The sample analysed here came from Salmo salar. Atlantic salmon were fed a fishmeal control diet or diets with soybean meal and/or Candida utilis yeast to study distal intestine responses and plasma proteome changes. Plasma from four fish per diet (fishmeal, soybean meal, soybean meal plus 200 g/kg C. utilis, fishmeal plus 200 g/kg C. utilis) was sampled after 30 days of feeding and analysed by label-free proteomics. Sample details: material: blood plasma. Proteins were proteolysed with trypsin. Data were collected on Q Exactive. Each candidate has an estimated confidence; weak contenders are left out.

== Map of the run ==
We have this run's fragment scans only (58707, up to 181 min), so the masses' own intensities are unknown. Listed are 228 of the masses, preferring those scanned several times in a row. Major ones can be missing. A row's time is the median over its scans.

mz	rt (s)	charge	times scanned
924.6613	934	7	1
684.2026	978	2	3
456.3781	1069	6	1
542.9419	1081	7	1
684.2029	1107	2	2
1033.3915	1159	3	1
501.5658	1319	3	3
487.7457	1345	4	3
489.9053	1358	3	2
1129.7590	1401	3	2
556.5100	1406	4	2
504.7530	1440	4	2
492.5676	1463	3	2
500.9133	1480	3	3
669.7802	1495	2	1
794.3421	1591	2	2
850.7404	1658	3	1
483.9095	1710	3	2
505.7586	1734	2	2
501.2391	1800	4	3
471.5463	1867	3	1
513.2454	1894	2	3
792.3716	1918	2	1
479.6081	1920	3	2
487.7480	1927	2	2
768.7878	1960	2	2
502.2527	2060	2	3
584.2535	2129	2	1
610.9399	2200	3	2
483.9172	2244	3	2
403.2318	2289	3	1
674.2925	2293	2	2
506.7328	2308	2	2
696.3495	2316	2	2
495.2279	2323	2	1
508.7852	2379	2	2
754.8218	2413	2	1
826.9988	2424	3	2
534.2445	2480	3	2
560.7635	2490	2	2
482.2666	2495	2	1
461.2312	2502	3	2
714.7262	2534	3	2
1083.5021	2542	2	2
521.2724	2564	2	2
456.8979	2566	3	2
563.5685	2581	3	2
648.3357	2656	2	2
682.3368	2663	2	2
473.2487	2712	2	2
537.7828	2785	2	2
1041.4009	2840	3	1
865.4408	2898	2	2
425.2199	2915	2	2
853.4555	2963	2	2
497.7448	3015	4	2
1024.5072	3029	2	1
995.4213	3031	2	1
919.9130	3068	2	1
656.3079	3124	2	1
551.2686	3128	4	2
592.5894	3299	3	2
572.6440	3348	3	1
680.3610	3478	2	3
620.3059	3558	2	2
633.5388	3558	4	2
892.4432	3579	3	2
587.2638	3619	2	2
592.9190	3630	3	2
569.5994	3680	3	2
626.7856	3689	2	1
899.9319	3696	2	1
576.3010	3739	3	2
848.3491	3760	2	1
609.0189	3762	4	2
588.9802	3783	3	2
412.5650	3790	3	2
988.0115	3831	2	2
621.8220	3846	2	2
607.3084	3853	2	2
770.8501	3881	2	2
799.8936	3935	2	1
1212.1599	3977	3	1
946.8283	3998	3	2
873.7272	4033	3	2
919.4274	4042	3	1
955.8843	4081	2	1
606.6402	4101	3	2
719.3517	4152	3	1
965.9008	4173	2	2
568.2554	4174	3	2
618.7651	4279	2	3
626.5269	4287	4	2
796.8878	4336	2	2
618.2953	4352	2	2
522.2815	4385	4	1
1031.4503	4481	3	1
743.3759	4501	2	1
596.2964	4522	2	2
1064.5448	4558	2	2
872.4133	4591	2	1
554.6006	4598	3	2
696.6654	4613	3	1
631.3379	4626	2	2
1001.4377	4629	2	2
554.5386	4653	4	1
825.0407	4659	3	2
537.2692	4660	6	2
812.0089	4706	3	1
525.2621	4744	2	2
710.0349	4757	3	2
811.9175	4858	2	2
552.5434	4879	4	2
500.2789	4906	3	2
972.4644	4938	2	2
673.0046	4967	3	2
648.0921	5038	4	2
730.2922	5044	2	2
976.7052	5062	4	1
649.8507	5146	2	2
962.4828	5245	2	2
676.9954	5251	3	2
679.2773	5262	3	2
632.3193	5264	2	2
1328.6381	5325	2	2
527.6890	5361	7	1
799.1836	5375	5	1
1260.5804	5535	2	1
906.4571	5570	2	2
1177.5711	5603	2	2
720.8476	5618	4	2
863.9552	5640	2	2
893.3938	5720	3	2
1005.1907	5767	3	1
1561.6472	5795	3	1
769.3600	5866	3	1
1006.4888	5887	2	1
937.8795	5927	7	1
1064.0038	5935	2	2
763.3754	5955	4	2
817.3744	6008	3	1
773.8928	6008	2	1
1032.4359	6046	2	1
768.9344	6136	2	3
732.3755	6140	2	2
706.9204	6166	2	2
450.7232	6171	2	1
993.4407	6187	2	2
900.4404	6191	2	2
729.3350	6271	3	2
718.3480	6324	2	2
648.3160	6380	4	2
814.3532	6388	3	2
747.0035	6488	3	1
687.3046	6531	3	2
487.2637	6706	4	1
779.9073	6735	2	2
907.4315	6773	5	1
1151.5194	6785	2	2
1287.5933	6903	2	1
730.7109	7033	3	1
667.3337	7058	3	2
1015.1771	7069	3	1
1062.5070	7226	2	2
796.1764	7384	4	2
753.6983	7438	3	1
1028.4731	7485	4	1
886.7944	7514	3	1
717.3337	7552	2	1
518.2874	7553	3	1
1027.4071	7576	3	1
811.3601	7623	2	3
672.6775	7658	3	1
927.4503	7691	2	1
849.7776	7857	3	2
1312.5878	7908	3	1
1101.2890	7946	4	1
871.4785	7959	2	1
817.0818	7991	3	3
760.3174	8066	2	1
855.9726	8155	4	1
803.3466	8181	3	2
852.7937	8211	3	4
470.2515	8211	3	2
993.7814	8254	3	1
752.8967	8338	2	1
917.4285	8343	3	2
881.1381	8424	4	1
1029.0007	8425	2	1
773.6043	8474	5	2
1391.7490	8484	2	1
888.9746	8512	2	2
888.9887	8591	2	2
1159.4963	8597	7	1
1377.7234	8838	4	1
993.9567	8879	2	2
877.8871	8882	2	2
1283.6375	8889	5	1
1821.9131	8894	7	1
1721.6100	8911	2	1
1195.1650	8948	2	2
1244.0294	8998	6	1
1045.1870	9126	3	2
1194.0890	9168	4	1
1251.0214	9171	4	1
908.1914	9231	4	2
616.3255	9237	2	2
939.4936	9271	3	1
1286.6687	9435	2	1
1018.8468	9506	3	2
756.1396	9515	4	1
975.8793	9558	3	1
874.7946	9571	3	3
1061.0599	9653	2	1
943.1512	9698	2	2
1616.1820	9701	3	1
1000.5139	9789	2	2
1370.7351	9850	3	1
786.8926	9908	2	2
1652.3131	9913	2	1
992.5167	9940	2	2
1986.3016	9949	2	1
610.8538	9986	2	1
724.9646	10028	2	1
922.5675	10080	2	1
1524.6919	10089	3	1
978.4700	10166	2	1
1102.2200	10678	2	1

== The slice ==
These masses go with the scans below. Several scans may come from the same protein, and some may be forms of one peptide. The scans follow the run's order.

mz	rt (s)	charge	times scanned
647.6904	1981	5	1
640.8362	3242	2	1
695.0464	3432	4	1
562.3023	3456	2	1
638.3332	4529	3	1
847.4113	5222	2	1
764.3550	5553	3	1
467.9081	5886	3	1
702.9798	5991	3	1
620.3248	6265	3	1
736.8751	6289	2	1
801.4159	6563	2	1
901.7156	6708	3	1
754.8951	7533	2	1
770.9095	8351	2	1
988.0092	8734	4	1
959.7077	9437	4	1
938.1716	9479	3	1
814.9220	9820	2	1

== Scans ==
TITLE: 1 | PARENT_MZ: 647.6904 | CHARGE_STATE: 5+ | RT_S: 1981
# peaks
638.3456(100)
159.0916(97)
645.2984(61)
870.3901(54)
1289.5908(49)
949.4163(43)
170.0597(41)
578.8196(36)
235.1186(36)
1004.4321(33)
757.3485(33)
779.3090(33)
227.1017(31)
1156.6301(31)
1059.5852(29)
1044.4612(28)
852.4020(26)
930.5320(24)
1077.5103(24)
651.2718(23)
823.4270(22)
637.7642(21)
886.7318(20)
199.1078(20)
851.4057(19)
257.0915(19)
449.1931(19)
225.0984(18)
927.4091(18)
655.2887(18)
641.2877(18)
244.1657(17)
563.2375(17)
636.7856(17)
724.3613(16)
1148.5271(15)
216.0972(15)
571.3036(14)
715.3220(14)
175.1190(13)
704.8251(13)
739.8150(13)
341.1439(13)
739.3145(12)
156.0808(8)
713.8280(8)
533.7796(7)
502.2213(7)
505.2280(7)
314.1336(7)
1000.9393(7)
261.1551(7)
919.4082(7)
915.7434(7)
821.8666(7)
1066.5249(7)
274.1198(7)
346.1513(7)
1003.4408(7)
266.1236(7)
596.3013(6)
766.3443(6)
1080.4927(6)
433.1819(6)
Assignment: unidentified

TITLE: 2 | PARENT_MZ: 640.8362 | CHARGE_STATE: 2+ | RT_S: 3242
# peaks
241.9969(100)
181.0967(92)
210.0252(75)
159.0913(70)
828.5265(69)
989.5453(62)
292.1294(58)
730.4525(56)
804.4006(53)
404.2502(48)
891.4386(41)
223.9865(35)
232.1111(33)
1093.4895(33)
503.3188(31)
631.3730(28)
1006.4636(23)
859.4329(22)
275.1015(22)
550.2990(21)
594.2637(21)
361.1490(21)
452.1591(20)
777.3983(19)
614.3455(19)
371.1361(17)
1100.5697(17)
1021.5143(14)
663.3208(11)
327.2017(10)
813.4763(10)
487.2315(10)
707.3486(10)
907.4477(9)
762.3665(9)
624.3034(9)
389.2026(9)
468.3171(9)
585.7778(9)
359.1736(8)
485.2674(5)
Assignment: YQC(cam)VVQVTGVK (confidence 0.99)
Marked peaks: b2-NH3 (275.1015); b2 (292.1294); internal VVQ (327.2017); internal C(cam)VV (359.1736); y4 (404.2502); b3 (452.1591); internal QC(cam)VV (487.2315); y5 (503.3188); y10-H2O++ (550.2990); y6-NH3 (614.3455); y6 (631.3730); y7 (730.4525); y9 (989.5453); y10-NH3 (1100.5697)
Probably co-isolated: WSDSPLC(cam)TASR, 2+, precursor 640.29. Ions: y5 (594.2637); y6 (707.3486); y7 (804.4006); y8 (891.4386); y9 (1006.4636); y10 (1093.4895)

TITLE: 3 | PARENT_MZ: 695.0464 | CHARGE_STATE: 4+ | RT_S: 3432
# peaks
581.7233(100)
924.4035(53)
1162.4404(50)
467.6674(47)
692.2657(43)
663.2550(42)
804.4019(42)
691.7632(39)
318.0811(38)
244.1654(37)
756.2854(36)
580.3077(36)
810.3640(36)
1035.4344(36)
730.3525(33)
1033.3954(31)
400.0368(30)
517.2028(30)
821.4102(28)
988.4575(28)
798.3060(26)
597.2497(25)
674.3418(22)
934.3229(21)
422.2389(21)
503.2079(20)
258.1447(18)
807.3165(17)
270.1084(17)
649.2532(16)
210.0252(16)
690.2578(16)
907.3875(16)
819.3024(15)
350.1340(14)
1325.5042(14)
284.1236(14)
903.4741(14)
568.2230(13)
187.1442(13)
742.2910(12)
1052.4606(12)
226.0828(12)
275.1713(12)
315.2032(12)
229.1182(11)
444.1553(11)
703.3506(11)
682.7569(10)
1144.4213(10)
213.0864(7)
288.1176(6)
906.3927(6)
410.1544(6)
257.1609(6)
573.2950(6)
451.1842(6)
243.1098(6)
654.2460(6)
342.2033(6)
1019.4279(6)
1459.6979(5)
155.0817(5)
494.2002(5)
Assignment: DGQDHHEDVEYGETLQNDDGTFQK (confidence 0.99)
Marked peaks: internal VE (229.1182); internal QN (243.1098); y2-H2O (257.1609); y2-NH3 (258.1447); internal GET-H2O (270.1084); y2 (275.1713); internal GET (288.1176); internal EYG (350.1340); b7++ (410.1544); y3 (422.2389); internal YGET (451.1842); b8++ (467.6674); b9++ (517.2028); y5 (580.3077); b10++ (581.7233); b11-H2O++ (654.2460); b11++ (663.2550); b12-H2O++ (682.7569); b6 (690.2578); b12++ (691.7632); b12++ M+1 (692.2657); b13++ (756.2854); y7 (810.3640); b7 (819.3024); y8-H2O (906.3927); y8 (924.4035); b8 (934.3229); b9 (1033.3954); y9-NH3 (1035.4344); y9 (1052.4606); b10-H2O (1144.4213); b10 (1162.4404); b11 (1325.5042)

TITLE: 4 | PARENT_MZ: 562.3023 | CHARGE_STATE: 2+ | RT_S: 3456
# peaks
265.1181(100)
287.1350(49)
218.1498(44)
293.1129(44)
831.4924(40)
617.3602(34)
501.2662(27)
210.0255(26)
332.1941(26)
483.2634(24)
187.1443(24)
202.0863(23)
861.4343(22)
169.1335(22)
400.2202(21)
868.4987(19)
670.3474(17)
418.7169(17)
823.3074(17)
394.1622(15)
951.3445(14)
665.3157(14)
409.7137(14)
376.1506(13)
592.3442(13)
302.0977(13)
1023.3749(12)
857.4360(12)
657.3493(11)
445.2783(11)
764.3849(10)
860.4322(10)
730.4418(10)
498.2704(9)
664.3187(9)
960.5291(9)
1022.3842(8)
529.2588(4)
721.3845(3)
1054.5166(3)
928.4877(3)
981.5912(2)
Assignment: YETISQAIKA (confidence 0.99)
Marked peaks: y2 (218.1498); a2 (265.1181); internal SQA (287.1350); b2 (293.1129); b3-H2O (376.1506); b3 (394.1622); internal ISQA (400.2202); y6 (617.3602); y7 (730.4418); y8 (831.4924); y9 (960.5291)

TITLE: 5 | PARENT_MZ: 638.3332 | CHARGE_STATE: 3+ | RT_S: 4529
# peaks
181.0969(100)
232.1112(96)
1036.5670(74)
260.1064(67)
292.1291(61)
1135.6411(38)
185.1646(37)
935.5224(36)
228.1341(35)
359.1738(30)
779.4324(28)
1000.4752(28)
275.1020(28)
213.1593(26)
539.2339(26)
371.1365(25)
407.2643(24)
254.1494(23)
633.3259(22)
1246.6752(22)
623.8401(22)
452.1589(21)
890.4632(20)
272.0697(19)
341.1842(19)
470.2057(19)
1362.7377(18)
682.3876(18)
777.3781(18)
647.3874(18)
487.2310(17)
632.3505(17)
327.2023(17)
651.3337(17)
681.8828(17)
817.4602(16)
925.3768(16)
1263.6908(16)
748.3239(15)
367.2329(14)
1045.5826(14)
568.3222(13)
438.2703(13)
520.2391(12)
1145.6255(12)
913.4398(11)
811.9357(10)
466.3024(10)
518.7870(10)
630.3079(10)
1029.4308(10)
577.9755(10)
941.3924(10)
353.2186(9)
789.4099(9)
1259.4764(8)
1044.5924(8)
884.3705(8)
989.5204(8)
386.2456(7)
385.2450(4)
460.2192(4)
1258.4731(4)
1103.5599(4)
Relative to scan 2, this peptide measures about 632.32 Da heavier. The peaks in common include that scan's b2 and b3. Moved by the same mass: that scan's y4 to 1036.5670 (y9 here), y5 to 1135.6411 (y10 here), y6 to 1263.6908 (y11 here).
Assignment: YQC(cam)VVQVTGVKEDFIK (confidence 0.99)
Marked peaks: b2-NH3 (275.1020); b2 (292.1291); internal VVQ (327.2023); internal C(cam)VV (359.1738); y3 (407.2643); b3 (452.1589); internal QC(cam)VV (487.2310); y9++ (518.7870); internal KEDF (520.2391); y10++ (568.3222); y11-NH3++ (623.8401); y11++ (632.3505); y5-H2O (633.3259); y5 (651.3337); y12++ (681.8828); y12++ M+1 (682.3876); y6 (779.4324); y8 (935.5224); y9 (1036.5670); y10 (1135.6411); y11-NH3 (1246.6752); y11 (1263.6908)

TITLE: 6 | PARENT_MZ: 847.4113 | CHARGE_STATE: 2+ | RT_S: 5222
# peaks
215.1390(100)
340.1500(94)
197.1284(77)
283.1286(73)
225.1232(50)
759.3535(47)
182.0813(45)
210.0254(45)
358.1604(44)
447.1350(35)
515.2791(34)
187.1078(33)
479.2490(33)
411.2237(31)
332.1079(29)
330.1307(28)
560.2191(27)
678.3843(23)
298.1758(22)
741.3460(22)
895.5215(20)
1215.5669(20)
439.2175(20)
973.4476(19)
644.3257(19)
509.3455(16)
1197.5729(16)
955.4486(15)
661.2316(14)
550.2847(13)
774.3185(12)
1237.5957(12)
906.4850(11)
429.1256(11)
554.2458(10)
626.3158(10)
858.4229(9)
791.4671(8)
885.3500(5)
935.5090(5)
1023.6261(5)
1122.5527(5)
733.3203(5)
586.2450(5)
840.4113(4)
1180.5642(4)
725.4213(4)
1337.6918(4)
Assignment: EIDVDSEDLKAPVTY (confidence 0.99)
Marked peaks: y1 (182.0813); internal PV (197.1284); a2 (215.1390); b2-H2O (225.1232); y2 (283.1286); internal PVT (298.1758); internal DVD (330.1307); internal DSE (332.1079); b3-H2O (340.1500); b3 (358.1604); b4-H2O (439.2175); internal DSED (447.1350); y4 (479.2490); y5 (550.2847); b5-H2O (554.2458); y6 (678.3843); y7 (791.4671); b8-H2O (885.3500); y8 (906.4850); y10 (1122.5527); b11-H2O (1197.5729); b11 (1215.5669); y11 (1237.5957)

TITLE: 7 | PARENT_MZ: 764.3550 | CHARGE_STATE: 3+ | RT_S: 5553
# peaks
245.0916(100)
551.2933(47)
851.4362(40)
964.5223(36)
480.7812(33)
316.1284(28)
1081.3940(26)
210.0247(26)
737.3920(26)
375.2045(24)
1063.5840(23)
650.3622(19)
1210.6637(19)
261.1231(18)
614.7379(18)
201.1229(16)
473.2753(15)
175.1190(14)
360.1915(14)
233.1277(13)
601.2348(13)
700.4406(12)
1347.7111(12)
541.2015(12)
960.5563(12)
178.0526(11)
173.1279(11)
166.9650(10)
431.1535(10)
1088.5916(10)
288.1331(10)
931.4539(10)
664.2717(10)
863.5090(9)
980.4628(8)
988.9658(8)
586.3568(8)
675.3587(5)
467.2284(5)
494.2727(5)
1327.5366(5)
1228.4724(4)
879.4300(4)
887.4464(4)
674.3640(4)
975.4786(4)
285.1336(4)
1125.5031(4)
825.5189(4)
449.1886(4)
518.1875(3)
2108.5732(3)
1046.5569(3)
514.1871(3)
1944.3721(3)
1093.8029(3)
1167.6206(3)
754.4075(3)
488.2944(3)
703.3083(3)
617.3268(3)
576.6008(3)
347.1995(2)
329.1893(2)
Assignment: FN(-nh3)ADSDSSHHFVLNSVGFATR (confidence 0.75)
Marked peaks: y1 (175.1190); b2 (245.0916); internal HF (285.1336); a3 (288.1331); b3 (316.1284); y3-H2O (329.1893); y3 (347.1995); y7-H2O++ (360.1915); internal VGFA (375.2045); b4 (431.1535); internal SSHH (449.1886); y4 (494.2727); b5 (518.1875); b10++ (541.2015); y5 (551.2933); b11++ (614.7379); y6 (650.3622); b12++ (664.2717); y12++ (674.3640); y7 (737.3920); y8 (851.4362); y16++ (887.4464); y9 (964.5223); y10-NH3 (1046.5569); y10 (1063.5840); b10 (1081.3940); y11 (1210.6637); b11 (1228.4724); b12 (1327.5366); y12 (1347.7111)

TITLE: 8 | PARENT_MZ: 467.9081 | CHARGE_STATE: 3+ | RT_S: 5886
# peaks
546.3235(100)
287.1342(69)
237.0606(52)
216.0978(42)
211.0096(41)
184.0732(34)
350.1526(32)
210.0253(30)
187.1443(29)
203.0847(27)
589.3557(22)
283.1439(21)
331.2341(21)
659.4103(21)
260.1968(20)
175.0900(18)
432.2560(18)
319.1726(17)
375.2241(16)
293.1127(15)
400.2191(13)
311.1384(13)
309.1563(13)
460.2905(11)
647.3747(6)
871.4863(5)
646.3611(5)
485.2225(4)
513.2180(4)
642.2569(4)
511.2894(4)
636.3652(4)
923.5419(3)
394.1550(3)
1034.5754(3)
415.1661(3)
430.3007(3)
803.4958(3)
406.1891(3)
Assignment: MAFYETISQAIK (confidence 0.99)
Marked peaks: a2 (175.0900); b2 (203.0847); y2 (260.1968); internal SQA (287.1342); y3 (331.2341); b3 (350.1526); internal ISQA (400.2191); a4 (485.2225); b4 (513.2180); y5 (546.3235); b5 (642.2569); y6 (659.4103); y8-H2O (871.4863)

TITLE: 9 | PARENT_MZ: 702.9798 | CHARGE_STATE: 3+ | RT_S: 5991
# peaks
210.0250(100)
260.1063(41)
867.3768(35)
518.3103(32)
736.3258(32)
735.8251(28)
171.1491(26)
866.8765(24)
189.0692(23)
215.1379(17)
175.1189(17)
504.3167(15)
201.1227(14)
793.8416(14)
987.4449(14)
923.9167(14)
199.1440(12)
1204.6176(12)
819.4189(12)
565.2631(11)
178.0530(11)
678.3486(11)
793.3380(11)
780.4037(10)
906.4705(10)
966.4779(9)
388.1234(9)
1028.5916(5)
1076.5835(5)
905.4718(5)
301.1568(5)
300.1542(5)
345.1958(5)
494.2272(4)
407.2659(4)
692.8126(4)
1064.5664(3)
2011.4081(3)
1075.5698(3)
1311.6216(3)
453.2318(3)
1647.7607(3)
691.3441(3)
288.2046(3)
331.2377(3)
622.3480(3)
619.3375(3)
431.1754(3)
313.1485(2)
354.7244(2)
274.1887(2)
Assignment: MGALFDSGRDC(cam)DFDIMVR with an M+2 precursor (confidence 0.99)
Marked peaks: y1 (175.1189); b2 (189.0692); b3 (260.1063); y2 (274.1887); y4 (518.3103); y12++ (735.8251); y12++ M+1 (736.3258); y6 (780.4037); y13++ (793.3380); y13++ M+1 (793.8416); y14++ (866.8765); y14++ M+1 (867.3768); y17++ (987.4449)

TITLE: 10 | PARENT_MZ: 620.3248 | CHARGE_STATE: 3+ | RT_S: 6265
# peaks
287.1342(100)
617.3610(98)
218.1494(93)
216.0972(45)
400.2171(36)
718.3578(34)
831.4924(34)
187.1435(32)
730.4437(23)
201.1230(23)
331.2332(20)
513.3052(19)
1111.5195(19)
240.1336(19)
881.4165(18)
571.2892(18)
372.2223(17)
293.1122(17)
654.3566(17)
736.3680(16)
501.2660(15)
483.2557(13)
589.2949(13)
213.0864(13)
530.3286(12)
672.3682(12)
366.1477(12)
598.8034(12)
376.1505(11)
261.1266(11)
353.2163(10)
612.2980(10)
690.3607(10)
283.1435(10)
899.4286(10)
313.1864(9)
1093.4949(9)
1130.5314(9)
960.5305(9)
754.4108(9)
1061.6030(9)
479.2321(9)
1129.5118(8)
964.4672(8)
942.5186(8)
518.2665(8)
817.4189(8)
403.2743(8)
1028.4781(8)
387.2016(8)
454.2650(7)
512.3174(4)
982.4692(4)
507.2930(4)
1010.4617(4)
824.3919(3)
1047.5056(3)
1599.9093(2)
Compared with scan 4, the neutral mass is about 735.36 Da heavier. Shared peaks include scan 4's y2, y6, y7, y8 and y9. Shifted by that mass: scan 4's b2 to 1028.4781 (b8 here), b3 to 1129.5118 (b9 here).
Assignment: EKLM(ox)AFYETISQAIKA (confidence 0.99)
Marked peaks: y2-NH3 (201.1230); internal SQ (216.0972); y2 (218.1494); b2-H2O (240.1336); internal LM(ox) (261.1266); internal SQA (287.1342); internal YE (293.1122); internal QAI (313.1864); y3 (331.2332); b3-H2O (353.2163); internal M(ox)AF (366.1477); internal ISQA (400.2171); b4-CH4SO (454.2650); internal LM(ox)AF (479.2321); y5-NH3 (513.3052); b4 (518.2665); y5 (530.3286); b5-H2O (571.2892); b5 (589.2949); y6 (617.3610); b6-CH4SO (672.3682); b6-H2O (718.3578); y7 (730.4437); b6 (736.3680); y8 (831.4924); b7-H2O (881.4165); b7 (899.4286); y9-H2O (942.5186); y9 (960.5305); b8-H2O (1010.4617); b8 (1028.4781); b9-H2O (1111.5195); b9 (1129.5118)

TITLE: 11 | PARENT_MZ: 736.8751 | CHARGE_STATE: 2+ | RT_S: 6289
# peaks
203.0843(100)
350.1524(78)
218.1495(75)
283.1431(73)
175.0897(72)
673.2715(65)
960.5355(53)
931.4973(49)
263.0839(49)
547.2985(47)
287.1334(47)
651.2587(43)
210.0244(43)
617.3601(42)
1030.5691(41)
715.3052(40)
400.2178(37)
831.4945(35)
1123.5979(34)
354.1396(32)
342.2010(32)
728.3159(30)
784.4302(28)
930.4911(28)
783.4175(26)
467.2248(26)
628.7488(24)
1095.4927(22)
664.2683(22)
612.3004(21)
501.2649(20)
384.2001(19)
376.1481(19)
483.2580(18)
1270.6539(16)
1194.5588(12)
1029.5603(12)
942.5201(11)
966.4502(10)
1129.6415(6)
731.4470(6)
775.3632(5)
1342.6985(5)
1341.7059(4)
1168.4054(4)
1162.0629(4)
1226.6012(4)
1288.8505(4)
Against scan 8, this peptide measures about 71.03 Da heavier. Recurring here: scan 8's b2 and b3. Shifted by that mass: that scan's y5 to 617.3601 (y6 here).
Assignment: MAFYETISQAIKA (confidence 0.99)
Marked peaks: a2 (175.0897); b2 (203.0843); y2 (218.1495); internal SQA (287.1334); b3 (350.1524); internal ISQA (400.2178); y6 (617.3601); y8 (831.4945); y9-H2O (942.5201); y9 (960.5355); y10 (1123.5979); y11 (1270.6539); y12 (1341.7059); y12 M+1 (1342.6985)

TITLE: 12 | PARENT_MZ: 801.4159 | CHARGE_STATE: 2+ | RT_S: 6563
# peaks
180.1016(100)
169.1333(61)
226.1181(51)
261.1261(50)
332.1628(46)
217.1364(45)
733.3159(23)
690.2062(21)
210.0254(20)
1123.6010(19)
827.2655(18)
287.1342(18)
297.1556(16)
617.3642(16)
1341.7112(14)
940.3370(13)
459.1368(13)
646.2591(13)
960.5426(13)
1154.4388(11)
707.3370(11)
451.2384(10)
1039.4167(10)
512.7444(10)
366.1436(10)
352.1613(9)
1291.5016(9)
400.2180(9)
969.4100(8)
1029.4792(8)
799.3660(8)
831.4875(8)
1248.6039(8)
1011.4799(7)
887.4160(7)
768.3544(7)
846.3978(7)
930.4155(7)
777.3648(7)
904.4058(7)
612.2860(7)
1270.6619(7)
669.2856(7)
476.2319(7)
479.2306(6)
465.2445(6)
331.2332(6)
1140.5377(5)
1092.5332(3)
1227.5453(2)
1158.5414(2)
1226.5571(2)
Compared with scan 10, this peptide measures about 257.14 Da lighter. Shared peaks include that scan's y3, y6, y8 and y9. Shifted by that mass: scan 10's b4 to 261.1261 (b2 here), b5 to 332.1628 (b3 here), b6 to 479.2306 (b4 here).
Assignment: LM(ox)AFYETISQAIKA (confidence 0.99)
Marked peaks: b2 (261.1261); internal SQA (287.1342); y3 (331.2332); b3 (332.1628); internal ISQA (400.2180); a4 (451.2384); b4 (479.2306); y6 (617.3642); b6-CH4SO (707.3370); y8 (831.4875); y9 (960.5426); y10 (1123.6010); y11 (1270.6619); y12 (1341.7112)

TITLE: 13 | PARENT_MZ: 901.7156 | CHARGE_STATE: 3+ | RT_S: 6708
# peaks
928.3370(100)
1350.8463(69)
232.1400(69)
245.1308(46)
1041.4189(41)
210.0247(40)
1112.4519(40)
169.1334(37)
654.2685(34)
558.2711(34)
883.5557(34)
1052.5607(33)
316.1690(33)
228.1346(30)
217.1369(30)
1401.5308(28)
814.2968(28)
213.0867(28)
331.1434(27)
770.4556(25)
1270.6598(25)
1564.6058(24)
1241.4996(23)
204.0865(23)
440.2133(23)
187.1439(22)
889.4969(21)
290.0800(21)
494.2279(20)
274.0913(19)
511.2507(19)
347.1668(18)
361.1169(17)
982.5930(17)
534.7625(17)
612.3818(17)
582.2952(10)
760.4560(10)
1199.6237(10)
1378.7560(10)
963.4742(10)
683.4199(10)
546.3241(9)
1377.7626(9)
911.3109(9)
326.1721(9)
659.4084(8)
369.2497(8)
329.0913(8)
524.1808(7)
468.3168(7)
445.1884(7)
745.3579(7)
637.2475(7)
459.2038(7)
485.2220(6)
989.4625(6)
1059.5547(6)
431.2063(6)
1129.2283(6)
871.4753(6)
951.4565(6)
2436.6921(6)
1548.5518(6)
Assignment: VQC(cam)GLPDINAAYC(cam)EAINC(cam)C(cam)FDGR (confidence 0.99)
Marked peaks: b2 (228.1346); y2 (232.1400); internal LPD (326.1721); internal C(cam)GL (331.1434); y3 (347.1668); internal C(cam)EA (361.1169); internal PDIN (440.2133); b4 (445.1884); internal QC(cam)GL (459.2038); y4 (494.2279); internal PDINA (511.2507); internal AYC(cam)E (524.1808); b5 (558.2711); y5-NH3 (637.2475); y5 (654.2685); y6 (814.2968); y7-NH3 (911.3109); y7 (928.3370); y8 (1041.4189); y9 (1112.4519); y10 (1241.4996); y11 (1401.5308); y12 (1564.6058)

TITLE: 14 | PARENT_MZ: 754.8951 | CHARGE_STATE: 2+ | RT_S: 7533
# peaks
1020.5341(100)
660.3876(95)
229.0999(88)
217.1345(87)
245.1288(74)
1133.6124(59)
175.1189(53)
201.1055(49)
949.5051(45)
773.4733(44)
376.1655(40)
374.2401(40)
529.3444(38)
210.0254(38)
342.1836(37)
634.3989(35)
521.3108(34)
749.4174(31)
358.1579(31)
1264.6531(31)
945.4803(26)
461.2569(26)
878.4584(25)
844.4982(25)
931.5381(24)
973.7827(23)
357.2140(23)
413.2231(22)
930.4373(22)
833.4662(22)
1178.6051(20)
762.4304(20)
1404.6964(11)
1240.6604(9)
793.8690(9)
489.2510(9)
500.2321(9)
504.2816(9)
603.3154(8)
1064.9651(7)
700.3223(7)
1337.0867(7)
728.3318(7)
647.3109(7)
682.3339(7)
Assignment: FPMIAAEDLFNLK (confidence 0.99)
Marked peaks: internal PM-CO (201.1055); a2 (217.1345); internal PM (229.0999); b2 (245.1288); internal PMI (342.1836); y3-NH3 (357.2140); b3-H2O (358.1579); y3 (374.2401); b3 (376.1655); internal PMIA (413.2231); a4 (461.2569); b4 (489.2510); y4-NH3 (504.2816); y4 (521.3108); y5 (634.3989); y6 (749.4174); y7 (878.4584); y8 (949.5051); y9 (1020.5341); y10 (1133.6124); y11 (1264.6531)

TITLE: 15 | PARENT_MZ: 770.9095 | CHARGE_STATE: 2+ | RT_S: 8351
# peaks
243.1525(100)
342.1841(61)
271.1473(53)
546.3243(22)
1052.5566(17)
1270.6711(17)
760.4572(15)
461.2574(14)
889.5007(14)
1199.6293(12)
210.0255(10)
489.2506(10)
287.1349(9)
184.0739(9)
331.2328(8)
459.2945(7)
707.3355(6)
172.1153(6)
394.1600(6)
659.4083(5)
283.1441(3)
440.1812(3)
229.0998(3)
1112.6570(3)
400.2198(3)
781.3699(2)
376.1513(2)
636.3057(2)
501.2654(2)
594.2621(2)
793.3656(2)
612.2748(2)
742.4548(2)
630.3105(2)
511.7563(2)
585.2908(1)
Compared with scan 8, this peptide measures about 139.10 Da heavier. The peaks in common include that scan's y3, y5 and y6. Shifted by that mass: that scan's b2 to 342.1841 (b3 here), b3 to 489.2506 (b4 here), b5 to 781.3699 (b6 here).
Assignment: (+26)-LMAFYETISQAIK (confidence 0.85)
Marked peaks: a2 (243.1525); b2 (271.1473); internal SQA (287.1349); y3 (331.2328); b3 (342.1841); internal YET-H2O (376.1513); internal YET (394.1600); internal ISQA (400.2198); internal FYE (440.1812); y4 (459.2945); a4 (461.2574); b4 (489.2506); y5 (546.3243); y6 (659.4083); y7-H2O (742.4548); y7 (760.4572); b6 (781.3699); y8 (889.5007); y9 (1052.5566); y10 (1199.6293); y11 (1270.6711)

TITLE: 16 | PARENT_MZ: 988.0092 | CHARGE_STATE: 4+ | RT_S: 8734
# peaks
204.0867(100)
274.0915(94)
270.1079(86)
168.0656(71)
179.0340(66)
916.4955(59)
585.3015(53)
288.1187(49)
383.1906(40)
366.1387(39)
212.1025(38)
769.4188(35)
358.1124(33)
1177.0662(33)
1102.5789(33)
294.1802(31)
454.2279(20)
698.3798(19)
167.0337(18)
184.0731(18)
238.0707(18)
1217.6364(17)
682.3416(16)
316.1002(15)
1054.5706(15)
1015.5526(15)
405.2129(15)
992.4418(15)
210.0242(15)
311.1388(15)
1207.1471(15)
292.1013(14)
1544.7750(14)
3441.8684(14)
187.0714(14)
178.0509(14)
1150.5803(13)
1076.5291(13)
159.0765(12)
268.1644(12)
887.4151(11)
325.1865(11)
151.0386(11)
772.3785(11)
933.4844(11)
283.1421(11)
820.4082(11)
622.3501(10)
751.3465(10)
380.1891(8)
Assignment: DATLPNLELDSISLLGANGPHC(cam)NAIGTTSVFAIYQFK with an M+1 precursor (confidence 0.80); alternatively DATLPN(deam)LELDSISLLGANGPHC(cam)NAIGTTSVFAIYQFK (confidence 0.05)
The extra dalton could be deamidation or an isotope peak.
Marked peaks (top candidate): a2 (159.0765); b2 (187.0714); b3-H2O (270.1079); b3 (288.1187); y2 (294.1802); internal LPN (325.1865); b4-H2O (383.1906); y3-NH3 (405.2129); internal PNLE (454.2279); y4 (585.3015); internal PNLELD (682.3416); y5 (698.3798); y6 (769.4188); y7 (916.4955); y8 (1015.5526); y9 (1102.5789); y22++ (1177.0662)

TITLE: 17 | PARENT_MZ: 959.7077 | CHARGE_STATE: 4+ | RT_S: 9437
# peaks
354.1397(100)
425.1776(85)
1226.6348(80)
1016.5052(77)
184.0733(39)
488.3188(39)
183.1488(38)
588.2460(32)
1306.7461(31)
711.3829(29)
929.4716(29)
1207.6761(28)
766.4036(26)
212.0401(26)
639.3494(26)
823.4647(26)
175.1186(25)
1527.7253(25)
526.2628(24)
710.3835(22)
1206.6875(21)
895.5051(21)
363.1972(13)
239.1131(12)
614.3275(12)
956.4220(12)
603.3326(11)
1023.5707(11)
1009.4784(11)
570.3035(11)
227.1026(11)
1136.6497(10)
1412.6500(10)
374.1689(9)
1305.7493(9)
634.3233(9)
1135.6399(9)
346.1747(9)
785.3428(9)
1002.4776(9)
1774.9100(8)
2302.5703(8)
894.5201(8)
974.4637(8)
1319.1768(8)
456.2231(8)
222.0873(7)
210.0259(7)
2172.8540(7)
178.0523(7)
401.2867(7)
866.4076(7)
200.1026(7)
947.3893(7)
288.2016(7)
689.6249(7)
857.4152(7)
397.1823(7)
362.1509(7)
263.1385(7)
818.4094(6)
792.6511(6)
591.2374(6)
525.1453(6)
Assignment: YVYTATSGMPDFPEFMTVGLVN(deam)GEPISYYDSIIR with an M+2 precursor (confidence 0.90)
Marked peaks: y1 (175.1186); b2 (263.1385); y2 (288.2016); internal FPE (374.1689); y3 (401.2867); y4 (488.3188); y6 (766.4036); y7 (929.4716); b9-H2O (956.4220); y8 (1016.5052); y10 (1226.6348); y13 (1527.7253)

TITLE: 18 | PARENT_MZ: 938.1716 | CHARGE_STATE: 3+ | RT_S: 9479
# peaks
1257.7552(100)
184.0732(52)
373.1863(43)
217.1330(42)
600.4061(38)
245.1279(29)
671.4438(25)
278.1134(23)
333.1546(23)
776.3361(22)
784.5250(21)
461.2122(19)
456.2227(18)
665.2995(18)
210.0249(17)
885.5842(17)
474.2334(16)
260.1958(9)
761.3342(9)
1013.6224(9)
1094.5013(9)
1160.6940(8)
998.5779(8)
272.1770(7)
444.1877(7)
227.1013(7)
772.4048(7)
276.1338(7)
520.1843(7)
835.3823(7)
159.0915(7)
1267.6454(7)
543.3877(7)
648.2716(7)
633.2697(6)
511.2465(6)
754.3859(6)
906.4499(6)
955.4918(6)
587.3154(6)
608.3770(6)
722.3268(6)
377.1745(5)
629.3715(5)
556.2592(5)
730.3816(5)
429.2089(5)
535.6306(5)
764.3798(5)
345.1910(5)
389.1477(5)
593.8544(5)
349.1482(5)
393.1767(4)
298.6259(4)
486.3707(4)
Assignment: YNAGMLQGFQFNALPFQTLAGGLLLK (confidence 0.90)
Marked peaks: y2 (260.1958); b2 (278.1134); internal QGF (333.1546); b3 (349.1482); internal MLQ (373.1863); b4-NH3 (389.1477); internal QGFQ (461.2122); internal PFQT (474.2334); y4 (486.3707); b5-NH3 (520.1843); y5 (543.3877); internal PFQTL (587.3154); y6 (600.4061); y12++ (629.3715); b6-NH3 (633.2697); y7 (671.4438); b7-NH3 (761.3342); y8 (784.5250); b8 (835.3823); y9 (885.5842); y10 (1013.6224); y11 (1160.6940); y12 (1257.7552)

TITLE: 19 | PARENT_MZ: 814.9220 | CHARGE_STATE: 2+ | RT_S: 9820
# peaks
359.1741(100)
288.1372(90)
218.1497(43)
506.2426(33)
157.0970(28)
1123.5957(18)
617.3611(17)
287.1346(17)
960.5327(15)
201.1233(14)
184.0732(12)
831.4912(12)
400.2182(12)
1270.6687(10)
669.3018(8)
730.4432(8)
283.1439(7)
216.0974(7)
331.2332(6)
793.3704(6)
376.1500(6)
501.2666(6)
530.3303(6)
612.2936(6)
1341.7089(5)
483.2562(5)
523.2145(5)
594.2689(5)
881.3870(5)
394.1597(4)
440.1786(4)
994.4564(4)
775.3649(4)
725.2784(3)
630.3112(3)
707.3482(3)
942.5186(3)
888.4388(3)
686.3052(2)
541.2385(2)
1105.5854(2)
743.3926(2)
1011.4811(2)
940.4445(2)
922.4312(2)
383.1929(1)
Relative to scan 12, this peptide measures about 27.01 Da heavier. The peaks in common include scan 12's y3, y6, y8, y9, y10, y11 and y12. Shifted by that mass: scan 12's b2 to 288.1372, b3 to 359.1741, b4 to 506.2426.
Assignment: (carb)-LMAFYETISQAIKA (confidence 0.90)
Marked peaks: b1 (157.0970); y2-NH3 (201.1233); internal SQ (216.0974); y2 (218.1497); internal SQA (287.1346); b2 (288.1372); y3 (331.2332); b3 (359.1741); internal YET-H2O (376.1500); internal YET (394.1597); internal ISQA (400.2182); internal FYE (440.1786); b4 (506.2426); y5 (530.3303); y6 (617.3611); b5 (669.3018); y7 (730.4432); y8 (831.4912); b7-H2O (881.3870); y9-H2O (942.5186); y9 (960.5327); y10-H2O (1105.5854); y10 (1123.5957); y11 (1270.6687); y12 (1341.7089)

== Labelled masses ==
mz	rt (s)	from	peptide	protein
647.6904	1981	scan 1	unassigned	-
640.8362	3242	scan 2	YQC(cam)VVQVTGVK	Sasa-ULA
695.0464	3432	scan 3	DGQDHHEDVEYGETLQNDDGTFQK	Sasa-ULA
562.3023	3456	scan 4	YETISQAIKA	APOA1
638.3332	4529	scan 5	YQC(cam)VVQVTGVKEDFIK	Sasa-ULA
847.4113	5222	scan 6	EIDVDSEDLKAPVTY	Kininogen-1 (A0A1S3T6N2)
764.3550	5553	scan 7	FN(-nh3)ADSDSSHHFVLNSVGFATR (uncertain)	Kininogen-1 (A0A1S3T6N2), if the peptide is right
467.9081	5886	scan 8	MAFYETISQAIK	APOA1
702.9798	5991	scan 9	MGALFDSGRDC(cam)DFDIMVR with an M+2 precursor	Galectin-3-binding protein A (A0A1S3T456)
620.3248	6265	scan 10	EKLM(ox)AFYETISQAIKA	APOA1
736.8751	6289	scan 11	MAFYETISQAIKA	APOA1
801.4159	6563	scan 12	LM(ox)AFYETISQAIKA	APOA1
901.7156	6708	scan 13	VQC(cam)GLPDINAAYC(cam)EAINC(cam)C(cam)FDGR	Zona pellucida sperm-binding protein 4 (A0A1S3MLW1)
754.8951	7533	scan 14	FPMIAAEDLFNLK	Galectin-3-binding protein A (A0A1S3T456)
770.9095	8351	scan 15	(+26)-LMAFYETISQAIK	APOA1
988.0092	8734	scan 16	DATLPNLELDSISLLGANGPHC(cam)NAIGTTSVFAIYQFK with an M+1 precursor (uncertain)	Zona pellucida sperm-binding protein 4 (A0A1S3MLW1)
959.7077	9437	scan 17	YVYTATSGMPDFPEFMTVGLVN(deam)GEPISYYDSIIR with an M+2 precursor	Sasa-ULA
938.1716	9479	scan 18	YNAGMLQGFQFNALPFQTLAGGLLLK	Galectin-3-binding protein A (A0A1S3T456)
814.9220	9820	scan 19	(carb)-LMAFYETISQAIKA	APOA1

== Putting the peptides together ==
- Scans 2, 3, 5 and 17: 4 peptides of MHC class I antigen (Sasa-ULA, A7KIK0). These scans cover residues 25-58, 233-256 and 272-287 of its 325 residues.
- Scans 4, 8, 10, 11, 12, 15 and 19: 6 peptides of Apolipoprotein A-I (APOA1, B5XBH3). These scans cover residues 247-262 of its 262 residues.
- Scans 9, 14 and 18: 3 peptides of Galectin-3-binding protein A (LOC106613533, A0A1S3T456). These scans cover residues 150-167, 360-372 and 385-410 of its 584 residues.
- Scans 13 and 16: 2 peptides of Zona pellucida sperm-binding protein 4 (LOC106573520, A0A1S3MLW1). These scans cover residues 181-203 and 228-264 of its 531 residues.